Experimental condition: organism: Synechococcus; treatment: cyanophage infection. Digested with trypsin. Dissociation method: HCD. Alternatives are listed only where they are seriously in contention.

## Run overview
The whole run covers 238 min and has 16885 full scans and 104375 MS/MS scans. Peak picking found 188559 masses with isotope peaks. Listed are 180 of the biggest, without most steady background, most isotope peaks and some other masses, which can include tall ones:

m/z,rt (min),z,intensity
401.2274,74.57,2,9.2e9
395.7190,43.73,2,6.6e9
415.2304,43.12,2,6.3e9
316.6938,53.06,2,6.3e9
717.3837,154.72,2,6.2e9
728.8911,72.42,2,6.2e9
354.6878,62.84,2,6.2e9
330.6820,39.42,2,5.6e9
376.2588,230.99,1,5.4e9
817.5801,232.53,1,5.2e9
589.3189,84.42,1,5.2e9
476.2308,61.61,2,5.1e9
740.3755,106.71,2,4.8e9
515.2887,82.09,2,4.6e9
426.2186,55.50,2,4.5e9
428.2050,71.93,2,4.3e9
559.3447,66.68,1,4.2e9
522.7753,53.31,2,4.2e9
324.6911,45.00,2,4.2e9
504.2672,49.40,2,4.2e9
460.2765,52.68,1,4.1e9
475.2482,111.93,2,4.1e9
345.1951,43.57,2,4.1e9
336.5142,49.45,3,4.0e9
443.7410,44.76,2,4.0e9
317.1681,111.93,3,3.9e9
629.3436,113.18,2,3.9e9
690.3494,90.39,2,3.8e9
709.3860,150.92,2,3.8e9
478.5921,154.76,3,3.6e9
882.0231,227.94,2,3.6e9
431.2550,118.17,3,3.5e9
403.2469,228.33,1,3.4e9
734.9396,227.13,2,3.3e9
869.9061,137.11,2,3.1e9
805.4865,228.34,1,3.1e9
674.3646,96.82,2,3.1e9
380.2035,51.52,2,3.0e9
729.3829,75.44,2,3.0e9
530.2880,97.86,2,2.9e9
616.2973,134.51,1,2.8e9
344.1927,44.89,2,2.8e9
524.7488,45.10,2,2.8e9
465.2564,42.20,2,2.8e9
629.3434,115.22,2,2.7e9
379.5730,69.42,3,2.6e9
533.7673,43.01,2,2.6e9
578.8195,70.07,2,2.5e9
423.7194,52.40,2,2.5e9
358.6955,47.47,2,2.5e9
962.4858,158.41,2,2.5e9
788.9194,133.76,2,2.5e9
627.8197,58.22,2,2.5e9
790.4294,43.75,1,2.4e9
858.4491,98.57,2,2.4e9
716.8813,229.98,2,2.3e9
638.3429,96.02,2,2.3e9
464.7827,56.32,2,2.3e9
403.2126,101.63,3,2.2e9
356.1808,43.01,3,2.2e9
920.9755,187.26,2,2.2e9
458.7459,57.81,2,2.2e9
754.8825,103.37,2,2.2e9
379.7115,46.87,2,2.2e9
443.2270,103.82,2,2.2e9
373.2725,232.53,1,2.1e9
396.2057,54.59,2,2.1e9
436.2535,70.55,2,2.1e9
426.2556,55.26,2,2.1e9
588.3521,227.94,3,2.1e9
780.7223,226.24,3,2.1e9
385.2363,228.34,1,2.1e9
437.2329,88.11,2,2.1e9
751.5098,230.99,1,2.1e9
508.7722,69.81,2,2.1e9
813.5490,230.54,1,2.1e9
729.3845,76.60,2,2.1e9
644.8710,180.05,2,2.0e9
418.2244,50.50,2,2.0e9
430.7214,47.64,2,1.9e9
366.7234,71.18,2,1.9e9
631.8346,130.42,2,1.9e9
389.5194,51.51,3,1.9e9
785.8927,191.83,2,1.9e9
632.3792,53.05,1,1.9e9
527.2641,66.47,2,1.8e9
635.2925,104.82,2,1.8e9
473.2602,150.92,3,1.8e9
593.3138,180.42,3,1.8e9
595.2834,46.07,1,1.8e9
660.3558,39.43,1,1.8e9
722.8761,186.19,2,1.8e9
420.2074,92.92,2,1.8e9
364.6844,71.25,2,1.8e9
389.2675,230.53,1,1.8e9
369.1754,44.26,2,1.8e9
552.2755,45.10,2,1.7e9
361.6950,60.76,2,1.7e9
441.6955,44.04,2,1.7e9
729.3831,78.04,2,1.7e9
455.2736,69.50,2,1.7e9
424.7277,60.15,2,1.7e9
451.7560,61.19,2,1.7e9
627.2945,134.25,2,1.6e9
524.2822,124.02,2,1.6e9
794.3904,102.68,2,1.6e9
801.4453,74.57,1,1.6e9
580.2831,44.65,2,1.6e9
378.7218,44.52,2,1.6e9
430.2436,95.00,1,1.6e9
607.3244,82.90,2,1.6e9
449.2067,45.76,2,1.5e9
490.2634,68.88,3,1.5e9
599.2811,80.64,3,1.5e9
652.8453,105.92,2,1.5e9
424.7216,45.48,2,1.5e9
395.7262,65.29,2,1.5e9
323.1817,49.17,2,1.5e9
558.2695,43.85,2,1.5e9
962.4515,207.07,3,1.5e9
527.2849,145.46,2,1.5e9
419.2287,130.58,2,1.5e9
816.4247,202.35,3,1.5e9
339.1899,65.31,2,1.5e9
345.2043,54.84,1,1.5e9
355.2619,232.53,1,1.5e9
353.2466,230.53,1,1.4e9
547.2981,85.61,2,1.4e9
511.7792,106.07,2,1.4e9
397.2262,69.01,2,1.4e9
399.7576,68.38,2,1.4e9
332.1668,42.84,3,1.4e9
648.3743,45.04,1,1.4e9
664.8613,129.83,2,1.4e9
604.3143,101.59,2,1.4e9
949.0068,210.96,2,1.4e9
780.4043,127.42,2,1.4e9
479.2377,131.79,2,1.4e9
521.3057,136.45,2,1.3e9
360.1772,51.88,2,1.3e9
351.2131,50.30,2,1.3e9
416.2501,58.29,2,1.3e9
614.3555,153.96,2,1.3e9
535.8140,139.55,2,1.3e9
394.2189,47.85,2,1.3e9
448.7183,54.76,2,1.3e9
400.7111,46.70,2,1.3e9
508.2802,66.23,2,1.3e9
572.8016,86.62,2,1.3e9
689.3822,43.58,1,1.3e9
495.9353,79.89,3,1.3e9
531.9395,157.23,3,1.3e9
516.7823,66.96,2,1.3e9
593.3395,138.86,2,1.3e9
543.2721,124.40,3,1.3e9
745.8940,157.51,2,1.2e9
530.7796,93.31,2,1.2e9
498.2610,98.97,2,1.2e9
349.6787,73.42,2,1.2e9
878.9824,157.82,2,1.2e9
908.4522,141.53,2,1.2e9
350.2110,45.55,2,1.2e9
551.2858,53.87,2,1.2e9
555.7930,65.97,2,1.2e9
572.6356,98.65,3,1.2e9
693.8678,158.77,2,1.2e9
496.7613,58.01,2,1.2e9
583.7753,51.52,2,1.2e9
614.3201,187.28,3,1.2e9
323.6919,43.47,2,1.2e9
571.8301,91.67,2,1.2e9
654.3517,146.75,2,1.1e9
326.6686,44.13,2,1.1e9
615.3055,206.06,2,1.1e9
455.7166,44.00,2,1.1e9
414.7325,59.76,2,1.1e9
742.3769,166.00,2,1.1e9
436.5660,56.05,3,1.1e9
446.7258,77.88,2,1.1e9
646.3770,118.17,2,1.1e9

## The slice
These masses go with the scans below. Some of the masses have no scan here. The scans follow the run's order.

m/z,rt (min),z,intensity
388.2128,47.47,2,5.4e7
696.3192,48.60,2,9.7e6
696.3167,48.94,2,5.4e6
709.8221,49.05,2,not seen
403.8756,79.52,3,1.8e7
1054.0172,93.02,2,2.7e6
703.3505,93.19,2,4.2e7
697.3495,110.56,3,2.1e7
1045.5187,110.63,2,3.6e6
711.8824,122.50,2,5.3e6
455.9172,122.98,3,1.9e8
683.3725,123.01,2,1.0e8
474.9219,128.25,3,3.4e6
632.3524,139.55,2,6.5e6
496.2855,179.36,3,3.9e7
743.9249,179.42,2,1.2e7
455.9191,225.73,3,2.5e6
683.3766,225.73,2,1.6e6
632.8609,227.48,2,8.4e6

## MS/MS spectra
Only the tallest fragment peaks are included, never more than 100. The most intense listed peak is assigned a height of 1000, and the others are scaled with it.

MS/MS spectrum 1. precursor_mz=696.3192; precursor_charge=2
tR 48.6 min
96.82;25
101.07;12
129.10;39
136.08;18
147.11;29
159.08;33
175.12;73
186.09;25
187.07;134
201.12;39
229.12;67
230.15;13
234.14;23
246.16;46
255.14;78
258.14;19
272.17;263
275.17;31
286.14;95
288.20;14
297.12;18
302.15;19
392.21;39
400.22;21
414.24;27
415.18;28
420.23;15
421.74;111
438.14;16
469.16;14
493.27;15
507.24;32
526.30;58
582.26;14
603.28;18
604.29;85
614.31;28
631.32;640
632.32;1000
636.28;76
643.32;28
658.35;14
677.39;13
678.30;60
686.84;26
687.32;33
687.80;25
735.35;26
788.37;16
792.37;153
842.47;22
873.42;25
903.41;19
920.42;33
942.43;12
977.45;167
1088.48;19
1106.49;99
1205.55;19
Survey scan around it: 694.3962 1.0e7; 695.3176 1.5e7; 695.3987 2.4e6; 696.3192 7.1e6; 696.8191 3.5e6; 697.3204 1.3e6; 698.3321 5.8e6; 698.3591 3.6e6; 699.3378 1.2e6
ID: GQ[Deamidated]VEGQGVEDGTSK
Probability: 0.98
Runners-up: nothing close
Fragment matches: 101.07 -> immonium Q | 129.10 -> y1-H2O | 147.11 -> y1 | 159.08 -> a2 | 187.07 -> b2 | 234.14 -> y2 | 258.14 -> a3 | 286.14 -> b3 | 392.21 -> y4 | 415.18 -> b4 | 507.24 -> y5 | 582.26 -> b6-H2O | 603.28 -> y12(2+) | 636.28 -> y6 | 687.80 -> prec-NH3(2+) | 735.35 -> y7 | 792.37 -> y8 | 903.41 -> y9-NH3 | 920.42 -> y9 | 977.45 -> y10 | 1088.48 -> y11-H2O | 1106.49 -> y11

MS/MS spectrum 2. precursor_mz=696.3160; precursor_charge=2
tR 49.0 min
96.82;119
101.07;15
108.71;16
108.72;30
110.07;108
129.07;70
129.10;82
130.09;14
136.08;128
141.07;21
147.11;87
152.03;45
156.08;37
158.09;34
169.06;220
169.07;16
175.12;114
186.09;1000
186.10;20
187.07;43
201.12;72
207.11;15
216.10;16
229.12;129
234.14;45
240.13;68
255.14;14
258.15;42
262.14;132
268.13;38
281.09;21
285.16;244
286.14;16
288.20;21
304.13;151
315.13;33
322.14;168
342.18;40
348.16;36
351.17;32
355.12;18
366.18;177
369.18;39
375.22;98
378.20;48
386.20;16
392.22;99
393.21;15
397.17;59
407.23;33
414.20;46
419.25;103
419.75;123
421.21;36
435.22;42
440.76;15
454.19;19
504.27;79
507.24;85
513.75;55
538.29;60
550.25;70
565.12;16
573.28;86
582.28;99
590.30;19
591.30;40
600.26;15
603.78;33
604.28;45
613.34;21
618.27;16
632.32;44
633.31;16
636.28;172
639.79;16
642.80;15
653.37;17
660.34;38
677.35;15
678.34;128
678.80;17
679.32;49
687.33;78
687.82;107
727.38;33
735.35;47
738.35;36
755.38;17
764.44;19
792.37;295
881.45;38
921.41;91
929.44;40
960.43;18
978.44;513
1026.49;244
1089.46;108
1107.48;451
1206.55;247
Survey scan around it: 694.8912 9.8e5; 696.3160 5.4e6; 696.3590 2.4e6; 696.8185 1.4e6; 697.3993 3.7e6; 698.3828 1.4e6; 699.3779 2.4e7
The same precursor as scan 1 and at about the same time. A modification may sit on another residue here, which would move the fragments between the two sites. Recurring here: scan 1's y1, y2, y5, y6, y7 and y8.
ID: GQVEGQ[Deamidated]GVEDGTSK
Probability: 0.99
Runners-up: nothing close
Fragment matches: 101.07 -> immonium Q | 129.10 -> y1-H2O | 130.09 -> y1-NH3 | 147.11 -> y1 | 158.09 -> a2 | 169.06 -> b2-NH3 | 186.09 -> b2 | 187.07 -> internal EG | 201.12 -> internal VE-CO | 229.12 -> internal VE | 234.14 -> y2 | 268.13 -> b3-NH3 | 285.16 -> b3 | 386.20 -> a4 | 397.17 -> b4-NH3 | 414.20 -> b4 | 454.19 -> b5-NH3 | 507.24 -> y5 | 600.26 -> b6 | 603.78 -> y12(2+) | 604.28 -> y12(2+) 13C | 618.27 -> y6-H2O | 636.28 -> y6 | 735.35 -> y7 | 792.37 -> y8 | 921.41 -> y9 | 960.43 -> y10-H2O | 978.44 -> y10 | 1089.46 -> y11-H2O | 1107.48 -> y11 | 1206.55 -> y12

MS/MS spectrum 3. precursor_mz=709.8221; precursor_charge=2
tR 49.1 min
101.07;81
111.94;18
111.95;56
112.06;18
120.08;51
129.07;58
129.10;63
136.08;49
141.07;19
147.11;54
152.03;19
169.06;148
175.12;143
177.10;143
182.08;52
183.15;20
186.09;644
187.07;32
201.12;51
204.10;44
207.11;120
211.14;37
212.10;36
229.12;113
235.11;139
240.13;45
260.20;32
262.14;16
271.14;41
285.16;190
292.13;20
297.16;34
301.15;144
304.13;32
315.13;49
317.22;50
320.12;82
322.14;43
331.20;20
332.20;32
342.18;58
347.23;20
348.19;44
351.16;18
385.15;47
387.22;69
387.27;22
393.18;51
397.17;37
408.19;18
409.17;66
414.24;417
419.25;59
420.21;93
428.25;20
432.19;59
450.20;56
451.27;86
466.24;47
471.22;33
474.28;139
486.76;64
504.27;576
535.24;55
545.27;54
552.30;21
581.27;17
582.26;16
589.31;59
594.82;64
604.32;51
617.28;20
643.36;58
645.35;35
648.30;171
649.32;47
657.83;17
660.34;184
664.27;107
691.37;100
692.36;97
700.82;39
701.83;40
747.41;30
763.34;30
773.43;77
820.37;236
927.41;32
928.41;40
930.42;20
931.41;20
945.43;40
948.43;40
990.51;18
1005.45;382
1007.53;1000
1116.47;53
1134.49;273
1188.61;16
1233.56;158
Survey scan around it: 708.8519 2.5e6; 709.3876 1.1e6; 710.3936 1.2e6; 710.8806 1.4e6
Relative to scan 2, the neutral mass is about 27.01 Da heavier. Recurring here: scan 2's b2, b3 and y1. Shifted by that mass, divided by the ion's charge: scan 2's y9 to 948.43, y10 to 1005.45, y11 to 1134.49, y12 to 1233.56, y12(2+) to 617.28.
ID: GQVEGQGVEDGTS[Formyl]K
Probability: 0.85
Runners-up: nothing close
Fragment matches: 101.07 -> immonium Q | 129.10 -> y1-H2O | 147.11 -> y1 | 169.06 -> b2-NH3 | 186.09 -> b2 | 262.14 -> y2 | 285.16 -> b3 | 315.13 -> internal EGQ | 342.18 -> internal GQGV | 397.17 -> b4-NH3 | 420.21 -> y4 | 471.22 -> b5 | 535.24 -> y5 | 581.27 -> b6-H2O | 582.26 -> b6-NH3 | 617.28 -> y12(2+) | 664.27 -> y6 | 700.82 -> prec-H2O(2+) | 763.34 -> y7 | 820.37 -> y8 | 930.42 -> y9-H2O | 931.41 -> y9-NH3 | 948.43 -> y9 | 1005.45 -> y10 | 1116.47 -> y11-H2O | 1134.49 -> y11 | 1233.56 -> y12

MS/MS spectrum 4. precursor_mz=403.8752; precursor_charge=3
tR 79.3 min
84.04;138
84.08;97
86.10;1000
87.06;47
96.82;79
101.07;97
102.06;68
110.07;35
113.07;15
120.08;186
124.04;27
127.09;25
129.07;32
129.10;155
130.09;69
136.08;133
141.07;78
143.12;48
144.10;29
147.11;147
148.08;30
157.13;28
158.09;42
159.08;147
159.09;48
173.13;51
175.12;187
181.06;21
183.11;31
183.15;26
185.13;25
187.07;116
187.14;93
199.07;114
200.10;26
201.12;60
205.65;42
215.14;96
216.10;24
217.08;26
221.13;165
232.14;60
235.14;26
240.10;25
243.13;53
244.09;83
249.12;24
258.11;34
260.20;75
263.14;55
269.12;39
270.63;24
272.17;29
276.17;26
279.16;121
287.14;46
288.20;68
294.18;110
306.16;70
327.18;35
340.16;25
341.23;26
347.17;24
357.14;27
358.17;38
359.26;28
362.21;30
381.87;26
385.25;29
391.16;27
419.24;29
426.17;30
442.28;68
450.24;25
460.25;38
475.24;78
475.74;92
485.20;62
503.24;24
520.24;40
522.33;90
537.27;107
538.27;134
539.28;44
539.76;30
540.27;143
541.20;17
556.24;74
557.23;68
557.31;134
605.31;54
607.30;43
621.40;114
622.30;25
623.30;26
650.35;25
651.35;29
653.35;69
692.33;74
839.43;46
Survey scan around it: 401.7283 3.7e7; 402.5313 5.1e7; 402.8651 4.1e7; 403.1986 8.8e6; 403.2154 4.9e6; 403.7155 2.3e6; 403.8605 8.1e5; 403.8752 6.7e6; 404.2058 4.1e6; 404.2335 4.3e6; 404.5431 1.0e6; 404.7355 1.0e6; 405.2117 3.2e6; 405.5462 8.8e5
ID: IEQWLGNHGR
Probability: 0.99
Runners-up: nothing close
Fragment matches: 84.04 -> immonium E-H2O | 86.10 -> immonium L/I | 87.06 -> immonium N | 101.07 -> immonium Q | 102.06 -> immonium E | 110.07 -> immonium H | 158.09 -> y1-NH3 | 159.09 -> immonium W | 175.12 -> y1 | 215.14 -> a2 | 232.14 -> y2 | 243.13 -> b2 | 270.63 -> y5(2+) | 327.18 -> y6(2+) | 475.74 -> y8-NH3(2+) | 539.76 -> y9-H2O(2+) | 540.27 -> y5 | 605.31 -> prec(2+) | 653.35 -> y6 | 839.43 -> y7

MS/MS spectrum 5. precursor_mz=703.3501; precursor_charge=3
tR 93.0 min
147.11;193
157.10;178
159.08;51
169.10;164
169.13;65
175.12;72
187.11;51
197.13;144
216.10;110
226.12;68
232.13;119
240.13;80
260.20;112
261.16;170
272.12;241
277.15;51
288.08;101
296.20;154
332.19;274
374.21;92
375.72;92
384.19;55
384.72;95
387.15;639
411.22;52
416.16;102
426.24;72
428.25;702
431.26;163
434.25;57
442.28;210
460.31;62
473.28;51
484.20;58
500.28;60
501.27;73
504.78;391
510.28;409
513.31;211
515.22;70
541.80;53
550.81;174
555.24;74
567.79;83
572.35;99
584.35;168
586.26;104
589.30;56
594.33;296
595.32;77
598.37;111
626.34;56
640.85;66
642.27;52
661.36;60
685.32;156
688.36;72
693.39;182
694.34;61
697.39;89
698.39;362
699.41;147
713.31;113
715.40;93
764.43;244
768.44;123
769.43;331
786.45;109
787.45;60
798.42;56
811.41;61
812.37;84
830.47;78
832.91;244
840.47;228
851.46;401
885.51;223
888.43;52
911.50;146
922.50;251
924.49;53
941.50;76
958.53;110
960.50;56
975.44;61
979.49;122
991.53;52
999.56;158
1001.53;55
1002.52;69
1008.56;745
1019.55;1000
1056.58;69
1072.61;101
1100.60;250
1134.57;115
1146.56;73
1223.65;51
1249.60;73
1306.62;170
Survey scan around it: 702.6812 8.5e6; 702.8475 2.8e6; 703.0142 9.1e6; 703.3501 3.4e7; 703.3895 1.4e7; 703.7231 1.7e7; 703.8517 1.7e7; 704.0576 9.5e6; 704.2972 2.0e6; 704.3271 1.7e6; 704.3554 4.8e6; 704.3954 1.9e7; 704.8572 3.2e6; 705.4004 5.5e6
ID: YDHVAVGTGTM[Oxidation]QQNQSLIK isolated at M+2
Probability: 0.90
Runners-up: nothing close
Fragment matches: 147.11 -> y1 | 260.20 -> y2 | 416.16 -> b3 | 460.31 -> y4 | 515.22 -> b4 | 586.26 -> b5 | 685.32 -> b6 | 830.47 -> y7 | 941.50 -> y8-NH3 | 958.53 -> y8

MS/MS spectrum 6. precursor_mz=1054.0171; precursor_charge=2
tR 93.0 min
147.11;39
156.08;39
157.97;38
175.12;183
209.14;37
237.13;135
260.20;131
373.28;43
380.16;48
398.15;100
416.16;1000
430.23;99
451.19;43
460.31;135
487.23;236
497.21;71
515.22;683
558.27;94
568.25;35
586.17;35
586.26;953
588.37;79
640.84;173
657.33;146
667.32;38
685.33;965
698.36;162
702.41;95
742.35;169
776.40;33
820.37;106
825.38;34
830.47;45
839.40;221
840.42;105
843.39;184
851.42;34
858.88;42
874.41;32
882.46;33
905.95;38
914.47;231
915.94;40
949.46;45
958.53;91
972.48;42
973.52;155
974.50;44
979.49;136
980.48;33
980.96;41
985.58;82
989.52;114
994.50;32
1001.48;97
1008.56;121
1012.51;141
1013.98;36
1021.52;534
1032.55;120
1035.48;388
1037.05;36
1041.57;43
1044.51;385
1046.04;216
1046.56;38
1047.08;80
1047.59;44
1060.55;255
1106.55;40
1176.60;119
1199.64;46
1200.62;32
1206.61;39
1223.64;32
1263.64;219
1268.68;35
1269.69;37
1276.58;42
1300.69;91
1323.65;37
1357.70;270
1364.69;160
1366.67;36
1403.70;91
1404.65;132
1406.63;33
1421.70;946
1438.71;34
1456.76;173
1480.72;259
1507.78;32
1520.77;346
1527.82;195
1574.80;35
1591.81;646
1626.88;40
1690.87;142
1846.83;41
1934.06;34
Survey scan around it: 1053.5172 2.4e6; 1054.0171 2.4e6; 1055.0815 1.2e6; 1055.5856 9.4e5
ID: YDHVAVGTGTM[Oxidation]QQNQSLIK isolated at M+1
Probability: 0.99
Runners-up: nothing close
Fragment matches: 147.11 -> y1 | 209.14 -> internal HV-CO | 237.13 -> internal HV | 260.20 -> y2 | 373.28 -> y3 | 398.15 -> b3-H2O | 416.16 -> b3 | 460.31 -> y4 | 487.23 -> a4 | 497.21 -> b4-H2O | 515.22 -> b4 | 558.27 -> a5 | 568.25 -> b5-H2O | 586.26 -> b5 | 588.37 -> y5 | 657.33 -> a6 | 667.32 -> b6-H2O | 685.33 -> b6 | 702.41 -> y6 | 742.35 -> b7 | 825.38 -> b8-H2O | 830.47 -> y7 | 843.39 -> b8 | 905.95 -> y17-NH3(2+) | 914.47 -> y17(2+) | 958.53 -> y8 | 980.48 -> b18(2+) | 1001.48 -> b10 | 1021.52 -> prec-CH4SO(2+) | 1041.57 -> y9-CH4SO | 1044.51 -> prec-H2O(2+) | 1199.64 -> y11-CH4SO | 1206.61 -> y10 | 1263.64 -> y11 | 1276.58 -> b12 | 1300.69 -> y12-CH4SO | 1357.70 -> y13-CH4SO | 1364.69 -> y12 | 1403.70 -> y13-H2O | 1421.70 -> y13 | 1520.77 -> y14 | 1527.82 -> y15-CH4SO | 1574.80 -> y15-NH3 | 1591.81 -> y15 | 1626.88 -> y16-CH4SO | 1690.87 -> y16 | 1846.83 -> b17

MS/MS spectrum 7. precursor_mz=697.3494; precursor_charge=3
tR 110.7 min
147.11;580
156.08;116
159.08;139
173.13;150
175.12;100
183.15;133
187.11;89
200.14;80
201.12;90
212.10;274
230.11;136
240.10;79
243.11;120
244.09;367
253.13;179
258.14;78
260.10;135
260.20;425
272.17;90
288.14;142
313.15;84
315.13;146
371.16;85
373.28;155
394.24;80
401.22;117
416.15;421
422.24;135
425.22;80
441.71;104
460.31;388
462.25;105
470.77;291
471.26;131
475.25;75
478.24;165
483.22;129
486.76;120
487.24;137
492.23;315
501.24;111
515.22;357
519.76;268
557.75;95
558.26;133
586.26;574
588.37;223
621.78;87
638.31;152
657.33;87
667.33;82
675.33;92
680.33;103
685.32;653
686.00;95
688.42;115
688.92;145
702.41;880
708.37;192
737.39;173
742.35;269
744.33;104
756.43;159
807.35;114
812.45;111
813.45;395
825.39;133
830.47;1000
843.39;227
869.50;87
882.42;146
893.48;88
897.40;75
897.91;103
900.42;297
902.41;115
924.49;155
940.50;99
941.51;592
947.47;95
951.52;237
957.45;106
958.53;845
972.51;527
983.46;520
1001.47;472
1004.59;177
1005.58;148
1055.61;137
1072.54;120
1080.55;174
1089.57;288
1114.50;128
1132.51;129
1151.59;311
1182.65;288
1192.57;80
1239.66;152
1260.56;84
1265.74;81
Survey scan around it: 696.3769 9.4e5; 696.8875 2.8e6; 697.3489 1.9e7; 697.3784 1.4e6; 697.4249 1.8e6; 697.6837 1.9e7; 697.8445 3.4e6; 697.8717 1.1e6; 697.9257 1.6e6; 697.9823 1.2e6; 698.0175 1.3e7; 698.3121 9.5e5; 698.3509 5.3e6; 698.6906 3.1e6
ID: YDHVAVGTGTMQQNQSLIK
Probability: 0.99
Runners-up: nothing close
Fragment matches: 147.11 -> y1 | 159.08 -> internal GT | 173.13 -> internal SL-CO | 201.12 -> internal SL | 243.11 -> internal QN | 258.14 -> internal VGT | 260.10 -> internal MQ | 260.20 -> y2 | 373.28 -> y3 | 416.15 -> b3 | 441.71 -> b9-H2O(2+) | 460.31 -> y4 | 470.77 -> y8-H2O(2+) | 471.26 -> y8-NH3(2+) | 492.23 -> b10-H2O(2+) | 501.24 -> b10(2+) | 515.22 -> b4 | 557.75 -> b11-H2O(2+) | 586.26 -> b5 | 588.37 -> y5 | 621.78 -> b12-H2O(2+) | 685.32 -> b6 | 702.41 -> y6 | 742.35 -> b7 | 807.35 -> b15-NH3(2+) | 813.45 -> y7-NH3 | 825.39 -> b8-H2O | 830.47 -> y7 | 843.39 -> b8 | 900.42 -> b9 | 941.51 -> y8-NH3 | 958.53 -> y8 | 983.46 -> b10-H2O | 1001.47 -> b10 | 1072.54 -> y9-NH3 | 1089.57 -> y9 | 1114.50 -> b11-H2O | 1132.51 -> b11 | 1260.56 -> b12

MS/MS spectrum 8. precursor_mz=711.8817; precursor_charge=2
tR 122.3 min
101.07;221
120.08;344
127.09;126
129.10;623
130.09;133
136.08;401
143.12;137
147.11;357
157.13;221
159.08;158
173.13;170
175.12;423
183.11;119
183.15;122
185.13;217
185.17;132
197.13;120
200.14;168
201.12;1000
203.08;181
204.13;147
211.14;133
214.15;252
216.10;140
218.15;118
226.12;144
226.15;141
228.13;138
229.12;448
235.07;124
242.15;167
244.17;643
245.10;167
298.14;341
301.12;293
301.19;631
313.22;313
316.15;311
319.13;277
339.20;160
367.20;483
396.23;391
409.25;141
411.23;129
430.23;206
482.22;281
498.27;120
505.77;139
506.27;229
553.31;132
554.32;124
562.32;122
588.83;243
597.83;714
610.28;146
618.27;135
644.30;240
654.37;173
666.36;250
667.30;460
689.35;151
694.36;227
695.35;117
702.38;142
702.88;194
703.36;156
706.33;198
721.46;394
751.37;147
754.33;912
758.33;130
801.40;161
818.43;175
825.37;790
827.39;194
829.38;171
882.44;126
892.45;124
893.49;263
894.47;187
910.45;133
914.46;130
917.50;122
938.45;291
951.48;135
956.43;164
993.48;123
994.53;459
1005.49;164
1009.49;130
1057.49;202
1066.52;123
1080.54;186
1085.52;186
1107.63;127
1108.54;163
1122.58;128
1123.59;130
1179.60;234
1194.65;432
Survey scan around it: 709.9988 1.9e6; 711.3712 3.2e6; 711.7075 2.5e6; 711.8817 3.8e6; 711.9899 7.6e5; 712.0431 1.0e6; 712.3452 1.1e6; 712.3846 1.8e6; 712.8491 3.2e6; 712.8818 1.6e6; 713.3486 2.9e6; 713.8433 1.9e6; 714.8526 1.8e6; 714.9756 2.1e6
ID: DLSLTNIH[Carbamidomethyl]EVPK
Probability: 0.40
Runners-up: DLSLTNIHE[Carbamidomethyl]VPK (0.35)
Fragment matches for the first candidate: 129.10 -> y1-H2O | 130.09 -> y1-NH3 | 147.11 -> y1 | 201.12 -> a2 | 226.15 -> y2-H2O | 229.12 -> b2 | 244.17 -> y2 | 298.14 -> b3-H2O | 316.15 -> b3 | 411.23 -> b4-H2O | 554.32 -> y9(2+) | 588.83 -> y10-H2O(2+) | 597.83 -> y10(2+) | 654.37 -> y11(2+) | 666.36 -> y5 | 702.88 -> prec-H2O(2+) | 703.36 -> prec-NH3(2+) | 893.49 -> y7 | 951.48 -> b8 | 994.53 -> y8 | 1080.54 -> b9 | 1107.63 -> y9 | 1179.60 -> b10 | 1194.65 -> y10

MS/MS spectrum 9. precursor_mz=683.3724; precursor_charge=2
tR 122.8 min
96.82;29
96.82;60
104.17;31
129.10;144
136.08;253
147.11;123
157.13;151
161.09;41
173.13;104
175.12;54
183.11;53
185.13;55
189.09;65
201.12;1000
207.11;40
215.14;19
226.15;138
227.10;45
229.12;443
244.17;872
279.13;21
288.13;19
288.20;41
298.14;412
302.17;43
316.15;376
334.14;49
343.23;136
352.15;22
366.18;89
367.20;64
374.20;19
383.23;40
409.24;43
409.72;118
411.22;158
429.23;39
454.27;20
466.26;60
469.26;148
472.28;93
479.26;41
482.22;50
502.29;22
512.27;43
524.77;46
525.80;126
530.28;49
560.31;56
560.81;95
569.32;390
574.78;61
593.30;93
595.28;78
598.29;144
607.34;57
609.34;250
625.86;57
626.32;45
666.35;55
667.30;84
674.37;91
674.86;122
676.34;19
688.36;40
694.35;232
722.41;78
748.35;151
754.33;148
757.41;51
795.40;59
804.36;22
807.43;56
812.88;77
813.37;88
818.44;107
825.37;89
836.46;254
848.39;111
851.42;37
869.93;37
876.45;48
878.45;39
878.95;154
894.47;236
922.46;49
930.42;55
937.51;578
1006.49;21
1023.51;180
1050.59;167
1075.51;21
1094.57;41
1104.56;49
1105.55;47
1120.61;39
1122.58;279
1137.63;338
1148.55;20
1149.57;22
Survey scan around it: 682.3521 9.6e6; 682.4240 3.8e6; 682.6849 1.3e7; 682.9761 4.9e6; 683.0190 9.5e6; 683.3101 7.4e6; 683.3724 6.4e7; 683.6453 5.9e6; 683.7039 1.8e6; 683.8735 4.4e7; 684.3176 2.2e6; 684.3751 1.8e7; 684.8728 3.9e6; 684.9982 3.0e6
ID: DLSLTNIHEVPK
Probability: 0.99
Runners-up: nothing close
Fragment matches: 129.10 -> y1-H2O | 147.11 -> y1 | 201.12 -> a2 | 215.14 -> internal LT | 226.15 -> y2-H2O | 229.12 -> b2 | 244.17 -> y2 | 298.14 -> b3-H2O | 302.17 -> internal SLT | 316.15 -> b3 | 343.23 -> y3 | 366.18 -> internal HEV | 411.22 -> b4-H2O | 429.23 -> b4 | 454.27 -> y4-H2O | 469.26 -> y8(2+) | 472.28 -> y4 | 479.26 -> internal IHEV | 502.29 -> a5 | 512.27 -> b5-H2O | 525.80 -> y9(2+) | 530.28 -> b5 | 560.31 -> y10-H2O(2+) | 569.32 -> y10(2+) | 609.34 -> y5 | 625.86 -> y11(2+) | 626.32 -> b6-H2O | 674.37 -> prec-H2O(2+) | 674.86 -> prec-NH3(2+) | 722.41 -> y6 | 757.41 -> b7 | 836.46 -> y7 | 894.47 -> b8 | 937.51 -> y8 | 1006.49 -> b9-NH3 | 1023.51 -> b9 | 1050.59 -> y9 | 1104.56 -> b10-H2O | 1105.55 -> b10-NH3 | 1120.61 -> y10-NH3 | 1122.58 -> b10 | 1137.63 -> y10

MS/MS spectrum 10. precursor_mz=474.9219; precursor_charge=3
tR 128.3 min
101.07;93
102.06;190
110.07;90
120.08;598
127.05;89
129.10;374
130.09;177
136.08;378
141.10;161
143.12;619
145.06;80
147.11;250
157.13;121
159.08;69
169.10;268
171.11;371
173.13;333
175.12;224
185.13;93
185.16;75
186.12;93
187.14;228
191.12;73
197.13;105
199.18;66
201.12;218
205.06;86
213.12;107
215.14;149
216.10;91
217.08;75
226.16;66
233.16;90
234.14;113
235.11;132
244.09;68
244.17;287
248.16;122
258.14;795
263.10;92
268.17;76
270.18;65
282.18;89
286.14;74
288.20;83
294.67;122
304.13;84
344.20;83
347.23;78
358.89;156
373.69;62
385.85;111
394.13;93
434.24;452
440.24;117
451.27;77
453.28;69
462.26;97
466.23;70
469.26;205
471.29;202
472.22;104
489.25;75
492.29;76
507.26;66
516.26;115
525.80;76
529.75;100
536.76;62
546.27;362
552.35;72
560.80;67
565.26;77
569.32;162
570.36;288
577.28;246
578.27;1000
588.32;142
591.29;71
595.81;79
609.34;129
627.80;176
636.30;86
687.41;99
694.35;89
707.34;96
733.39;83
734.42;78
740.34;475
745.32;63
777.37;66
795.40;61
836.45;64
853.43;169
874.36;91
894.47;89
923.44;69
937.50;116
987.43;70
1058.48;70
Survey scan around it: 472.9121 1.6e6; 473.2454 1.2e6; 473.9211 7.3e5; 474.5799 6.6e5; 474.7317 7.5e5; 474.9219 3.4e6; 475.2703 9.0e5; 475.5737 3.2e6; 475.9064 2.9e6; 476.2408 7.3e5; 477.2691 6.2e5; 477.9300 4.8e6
ID: [Carbamidomethyl]-DLSLTNIHEVPK
Probability: 0.40
Runners-up: D[Carbamidomethyl]LSLTNIHEVPK (0.25)
Fragment matches for the first candidate: 102.06 -> immonium E | 110.07 -> immonium H | 129.10 -> y1-H2O | 130.09 -> y1-NH3 | 145.06 -> a1 | 147.11 -> y1 | 226.16 -> y2-H2O | 244.17 -> y2 | 258.14 -> a2 | 286.14 -> b2 | 469.26 -> y8(2+) | 525.80 -> y9(2+) | 560.80 -> y10-NH3(2+) | 569.32 -> y10(2+) | 609.34 -> y5 | 836.45 -> y7 | 937.50 -> y8

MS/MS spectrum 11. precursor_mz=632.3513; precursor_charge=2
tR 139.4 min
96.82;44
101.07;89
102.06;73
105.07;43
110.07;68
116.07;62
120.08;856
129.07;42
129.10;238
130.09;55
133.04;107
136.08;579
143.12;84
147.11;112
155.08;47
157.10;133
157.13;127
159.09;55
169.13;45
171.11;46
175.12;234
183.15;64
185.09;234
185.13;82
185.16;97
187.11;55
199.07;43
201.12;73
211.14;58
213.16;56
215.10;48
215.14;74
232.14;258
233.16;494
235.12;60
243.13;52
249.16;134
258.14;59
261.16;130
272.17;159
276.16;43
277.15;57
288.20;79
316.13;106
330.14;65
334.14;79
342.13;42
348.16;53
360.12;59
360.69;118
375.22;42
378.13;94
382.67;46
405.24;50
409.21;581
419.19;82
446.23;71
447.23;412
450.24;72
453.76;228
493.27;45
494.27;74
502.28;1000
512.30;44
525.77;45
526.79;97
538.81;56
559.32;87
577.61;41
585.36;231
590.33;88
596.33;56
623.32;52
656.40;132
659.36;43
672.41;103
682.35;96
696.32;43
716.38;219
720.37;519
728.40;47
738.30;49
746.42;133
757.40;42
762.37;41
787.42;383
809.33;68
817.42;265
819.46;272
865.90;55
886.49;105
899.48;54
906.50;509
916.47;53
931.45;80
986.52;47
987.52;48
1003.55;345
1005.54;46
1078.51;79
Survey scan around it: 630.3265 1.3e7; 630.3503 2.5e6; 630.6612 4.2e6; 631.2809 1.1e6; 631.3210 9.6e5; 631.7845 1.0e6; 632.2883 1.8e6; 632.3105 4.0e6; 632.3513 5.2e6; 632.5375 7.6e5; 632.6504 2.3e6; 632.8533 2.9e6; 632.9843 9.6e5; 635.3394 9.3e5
ID: FLPSYAPIVEK
Probability: 0.99
Runners-up: nothing close
Fragment matches: 102.06 -> immonium E | 120.08 -> immonium F | 129.10 -> y1-H2O | 130.09 -> y1-NH3 | 136.08 -> immonium Y | 147.11 -> y1 | 233.16 -> a2 | 258.14 -> y2-H2O | 261.16 -> b2 | 276.16 -> y2 | 330.14 -> internal PSY-H2O | 348.16 -> internal PSY | 375.22 -> y3 | 419.19 -> internal PSYA | 493.27 -> y9-H2O(2+) | 502.28 -> y9(2+) | 585.36 -> y5 | 656.40 -> y6 | 819.46 -> y7 | 906.50 -> y8 | 986.52 -> y9-NH3 | 987.52 -> y9-NH3 13C | 1003.55 -> y9

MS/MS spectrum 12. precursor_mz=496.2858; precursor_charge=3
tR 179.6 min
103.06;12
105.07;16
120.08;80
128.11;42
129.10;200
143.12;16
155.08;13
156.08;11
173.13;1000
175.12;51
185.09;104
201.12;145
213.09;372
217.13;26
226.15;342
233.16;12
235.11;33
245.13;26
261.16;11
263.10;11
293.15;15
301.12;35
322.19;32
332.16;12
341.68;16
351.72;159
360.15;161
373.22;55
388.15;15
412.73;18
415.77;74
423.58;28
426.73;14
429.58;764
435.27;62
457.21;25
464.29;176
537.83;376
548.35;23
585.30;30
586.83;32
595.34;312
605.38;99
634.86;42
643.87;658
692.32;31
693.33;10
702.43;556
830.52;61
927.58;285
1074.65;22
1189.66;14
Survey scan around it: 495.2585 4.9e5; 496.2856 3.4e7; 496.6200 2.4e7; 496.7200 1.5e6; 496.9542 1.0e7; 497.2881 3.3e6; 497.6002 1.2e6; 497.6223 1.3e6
ID: SIPDFPKPGILFR
Probability: 0.99
Runners-up: nothing close
Fragment matches: 120.08 -> immonium F | 155.08 -> internal PG | 173.13 -> a2 | 175.12 -> y1 | 185.09 -> internal PD-CO | 201.12 -> b2 | 213.09 -> internal PD | 217.13 -> internal FP-CO | 226.15 -> internal PK | 233.16 -> internal LF-CO | 235.11 -> internal DF-CO | 245.13 -> internal FP | 261.16 -> internal LF | 263.10 -> internal DF | 322.19 -> y2 | 351.72 -> y6(2+) | 360.15 -> internal PDF | 373.22 -> internal FPK | 415.77 -> y7(2+) | 429.58 -> y11(3+) | 435.27 -> y3 | 457.21 -> internal PDFP | 464.29 -> y8(2+) | 537.83 -> y9(2+) | 548.35 -> y4 | 585.30 -> internal PDFPK | 586.83 -> y10-NH3(2+) | 595.34 -> y10(2+) | 605.38 -> y5 | 634.86 -> y11-H2O(2+) | 643.87 -> y11(2+) | 702.43 -> y6 | 830.52 -> y7 | 927.58 -> y8 | 1074.65 -> y9 | 1189.66 -> y10

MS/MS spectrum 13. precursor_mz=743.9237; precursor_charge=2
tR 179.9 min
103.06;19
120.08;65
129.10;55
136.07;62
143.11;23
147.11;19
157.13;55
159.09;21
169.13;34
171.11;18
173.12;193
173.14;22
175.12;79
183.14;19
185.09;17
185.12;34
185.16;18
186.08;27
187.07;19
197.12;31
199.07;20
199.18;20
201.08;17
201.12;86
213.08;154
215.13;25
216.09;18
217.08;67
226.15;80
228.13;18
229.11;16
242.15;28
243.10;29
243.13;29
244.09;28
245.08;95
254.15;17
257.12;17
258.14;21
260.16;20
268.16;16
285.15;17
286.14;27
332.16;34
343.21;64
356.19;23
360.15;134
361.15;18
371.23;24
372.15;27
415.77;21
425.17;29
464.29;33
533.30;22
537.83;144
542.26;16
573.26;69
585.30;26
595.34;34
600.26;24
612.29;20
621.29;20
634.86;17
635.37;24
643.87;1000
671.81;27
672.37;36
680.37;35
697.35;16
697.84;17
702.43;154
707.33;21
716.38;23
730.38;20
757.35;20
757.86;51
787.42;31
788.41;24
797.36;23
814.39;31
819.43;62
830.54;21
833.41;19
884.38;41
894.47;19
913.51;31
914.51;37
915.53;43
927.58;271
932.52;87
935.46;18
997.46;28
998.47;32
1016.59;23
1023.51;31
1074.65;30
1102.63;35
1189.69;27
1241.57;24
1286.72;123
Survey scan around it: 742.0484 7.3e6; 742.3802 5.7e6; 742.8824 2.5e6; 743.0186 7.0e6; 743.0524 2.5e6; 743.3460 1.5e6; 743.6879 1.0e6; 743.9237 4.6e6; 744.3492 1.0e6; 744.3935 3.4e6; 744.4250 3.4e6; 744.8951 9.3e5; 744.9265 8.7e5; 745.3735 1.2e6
Same neutral mass as scan 12, at another charge and at about the same time. The peaks in common include scan 12's y6, y7(2+), y8, y8(2+), y9, y9(2+), y10(2+) and y11(2+).
ID: SIPDFPKPGILFR
Probability: 0.99
Runners-up: nothing close
Fragment matches: 343.21 -> y6-NH3(2+) | 360.15 -> internal PDF | 415.77 -> y7(2+) | 464.29 -> y8(2+) | 537.83 -> y9(2+) | 542.26 -> b5-H2O | 585.30 -> internal PDFPK | 595.34 -> y10(2+) | 634.86 -> y11-H2O(2+) | 643.87 -> y11(2+) | 702.43 -> y6 | 927.58 -> y8 | 1074.65 -> y9 | 1286.72 -> y11

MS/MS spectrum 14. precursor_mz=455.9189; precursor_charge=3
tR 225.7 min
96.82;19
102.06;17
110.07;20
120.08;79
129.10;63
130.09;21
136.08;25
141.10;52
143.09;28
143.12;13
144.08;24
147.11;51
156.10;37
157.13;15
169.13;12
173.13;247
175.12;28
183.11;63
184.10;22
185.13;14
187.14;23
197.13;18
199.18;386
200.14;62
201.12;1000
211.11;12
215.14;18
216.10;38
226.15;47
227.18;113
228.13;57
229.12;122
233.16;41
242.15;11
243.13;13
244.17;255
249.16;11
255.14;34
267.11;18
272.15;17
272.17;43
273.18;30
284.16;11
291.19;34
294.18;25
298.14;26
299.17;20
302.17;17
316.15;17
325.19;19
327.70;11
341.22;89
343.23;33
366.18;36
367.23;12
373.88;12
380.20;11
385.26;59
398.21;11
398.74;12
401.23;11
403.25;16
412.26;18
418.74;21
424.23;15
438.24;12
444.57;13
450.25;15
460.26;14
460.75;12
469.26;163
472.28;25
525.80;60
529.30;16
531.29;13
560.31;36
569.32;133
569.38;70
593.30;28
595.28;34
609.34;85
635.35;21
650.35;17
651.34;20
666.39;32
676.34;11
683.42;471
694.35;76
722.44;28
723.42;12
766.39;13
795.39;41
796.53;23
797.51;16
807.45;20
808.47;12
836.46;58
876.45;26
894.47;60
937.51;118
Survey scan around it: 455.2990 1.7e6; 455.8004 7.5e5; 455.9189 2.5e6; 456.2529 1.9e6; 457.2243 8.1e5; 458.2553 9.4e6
The same neutral mass as scan 9, at another charge, but 103 min later. Shared peaks include that scan's y3, y4, y5, y7, y8, y8(2+), y9(2+) and y10(2+).
ID: DLSLTNIHEVPK
Probability: 0.99
Runners-up: nothing close
Fragment matches: 102.06 -> immonium E | 110.07 -> immonium H | 129.10 -> y1-H2O | 130.09 -> y1-NH3 | 147.11 -> y1 | 169.13 -> internal VP-CO | 187.14 -> internal LT-CO | 197.13 -> internal VP | 200.14 -> internal NI-CO | 201.12 -> a2 | 211.11 -> b2-H2O | 215.14 -> internal LT | 216.10 -> internal TN | 226.15 -> y2-H2O | 228.13 -> internal NI | 229.12 -> b2 | 244.17 -> y2 | 267.11 -> internal HE | 284.16 -> internal SLT-H2O | 298.14 -> b3-H2O | 302.17 -> internal SLT | 316.15 -> b3 | 343.23 -> y3 | 366.18 -> internal HEV | 380.20 -> internal IHE | 418.74 -> y7(2+) | 460.26 -> y8-H2O(2+) | 460.75 -> y8-NH3(2+) | 469.26 -> y8(2+) | 472.28 -> y4 | 525.80 -> y9(2+) | 560.31 -> y10-H2O(2+) | 569.32 -> y10(2+) | 609.34 -> y5 | 836.46 -> y7 | 876.45 -> b8-H2O | 894.47 -> b8 | 937.51 -> y8

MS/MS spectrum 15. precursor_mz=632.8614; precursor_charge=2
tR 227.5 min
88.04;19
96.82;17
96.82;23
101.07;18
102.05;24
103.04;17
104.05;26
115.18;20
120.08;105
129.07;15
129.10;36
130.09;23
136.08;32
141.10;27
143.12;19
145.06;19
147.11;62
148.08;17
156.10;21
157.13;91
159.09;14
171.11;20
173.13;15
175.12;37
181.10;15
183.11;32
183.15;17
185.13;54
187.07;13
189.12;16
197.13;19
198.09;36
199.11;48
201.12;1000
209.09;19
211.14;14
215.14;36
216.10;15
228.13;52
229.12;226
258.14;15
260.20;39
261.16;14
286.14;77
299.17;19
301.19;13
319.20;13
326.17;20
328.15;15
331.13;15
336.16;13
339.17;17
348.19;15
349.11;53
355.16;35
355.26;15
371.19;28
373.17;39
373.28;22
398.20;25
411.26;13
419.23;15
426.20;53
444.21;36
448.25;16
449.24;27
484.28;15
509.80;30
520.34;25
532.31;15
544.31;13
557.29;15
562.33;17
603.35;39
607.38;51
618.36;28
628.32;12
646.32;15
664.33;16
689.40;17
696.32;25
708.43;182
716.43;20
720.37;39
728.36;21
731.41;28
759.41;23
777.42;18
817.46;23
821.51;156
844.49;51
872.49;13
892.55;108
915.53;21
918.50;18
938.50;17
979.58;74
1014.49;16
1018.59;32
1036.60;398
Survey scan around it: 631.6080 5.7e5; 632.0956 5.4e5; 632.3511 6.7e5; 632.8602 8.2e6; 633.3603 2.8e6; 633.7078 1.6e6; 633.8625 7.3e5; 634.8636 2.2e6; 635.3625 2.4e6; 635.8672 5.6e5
ID: DIGSAITSFLLK
Probability: 0.99
Runners-up: nothing close
Fragment matches: 88.04 -> a1 | 120.08 -> immonium F | 129.10 -> y1-H2O | 130.09 -> y1-NH3 | 143.12 -> internal IG-CO | 145.06 -> internal GS | 147.11 -> y1 | 171.11 -> internal IG | 197.13 -> internal IT-H2O | 198.09 -> internal GSA-H2O | 201.12 -> a2 | 215.14 -> internal IT | 216.10 -> internal GSA | 229.12 -> b2 | 258.14 -> a3 | 260.20 -> y2 | 261.16 -> internal FL | 286.14 -> b3 | 336.16 -> internal TSF | 348.19 -> internal SFL | 355.16 -> b4-H2O | 373.17 -> b4 | 373.28 -> y3 | 411.26 -> y7(2+) | 426.20 -> b5-H2O | 444.21 -> b5 | 449.24 -> internal ITSF | 509.80 -> y10-H2O(2+) | 520.34 -> y4 | 557.29 -> b6 | 607.38 -> y5 | 708.43 -> y6 | 821.51 -> y7 | 892.55 -> y8 | 979.58 -> y9 | 1018.59 -> y10-H2O | 1036.60 -> y10
Looks chimeric with: AIADLPSKEQLMAQIAGAINAVATK, charge 4, m/z 631.85; its peaks: 185.13 -> b2 | 319.20 -> y3 | 371.19 -> b4 | 484.28 -> b5 | 603.35 -> y6 | 716.43 -> y7 | 844.49 -> y9 | 915.53 -> y10

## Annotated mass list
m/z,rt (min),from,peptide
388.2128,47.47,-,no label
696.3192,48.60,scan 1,GQ[Deamidated]VEGQGVEDGTSK
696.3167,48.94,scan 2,GQVEGQ[Deamidated]GVEDGTSK
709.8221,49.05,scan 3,GQVEGQGVEDGTS[Formyl]K
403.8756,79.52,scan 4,IEQWLGNHGR
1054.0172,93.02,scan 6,YDHVAVGTGTM[Oxidation]QQNQSLIK isolated at M+1
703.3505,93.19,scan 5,YDHVAVGTGTM[Oxidation]QQNQSLIK isolated at M+2
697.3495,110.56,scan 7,YDHVAVGTGTMQQNQSLIK
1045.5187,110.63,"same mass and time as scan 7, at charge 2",YDHVAVGTGTMQQNQSLIK
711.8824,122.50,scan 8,DLSLTNIH[Carbamidomethyl]EVPK (only a guess)
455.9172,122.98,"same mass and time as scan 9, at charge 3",DLSLTNIHEVPK
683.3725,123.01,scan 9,DLSLTNIHEVPK
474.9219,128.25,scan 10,[Carbamidomethyl]-DLSLTNIHEVPK (only a guess)
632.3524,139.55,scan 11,FLPSYAPIVEK
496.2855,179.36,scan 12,SIPDFPKPGILFR
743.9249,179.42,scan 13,SIPDFPKPGILFR
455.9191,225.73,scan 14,DLSLTNIHEVPK
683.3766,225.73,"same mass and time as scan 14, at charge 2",DLSLTNIHEVPK
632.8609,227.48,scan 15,DIGSAITSFLLK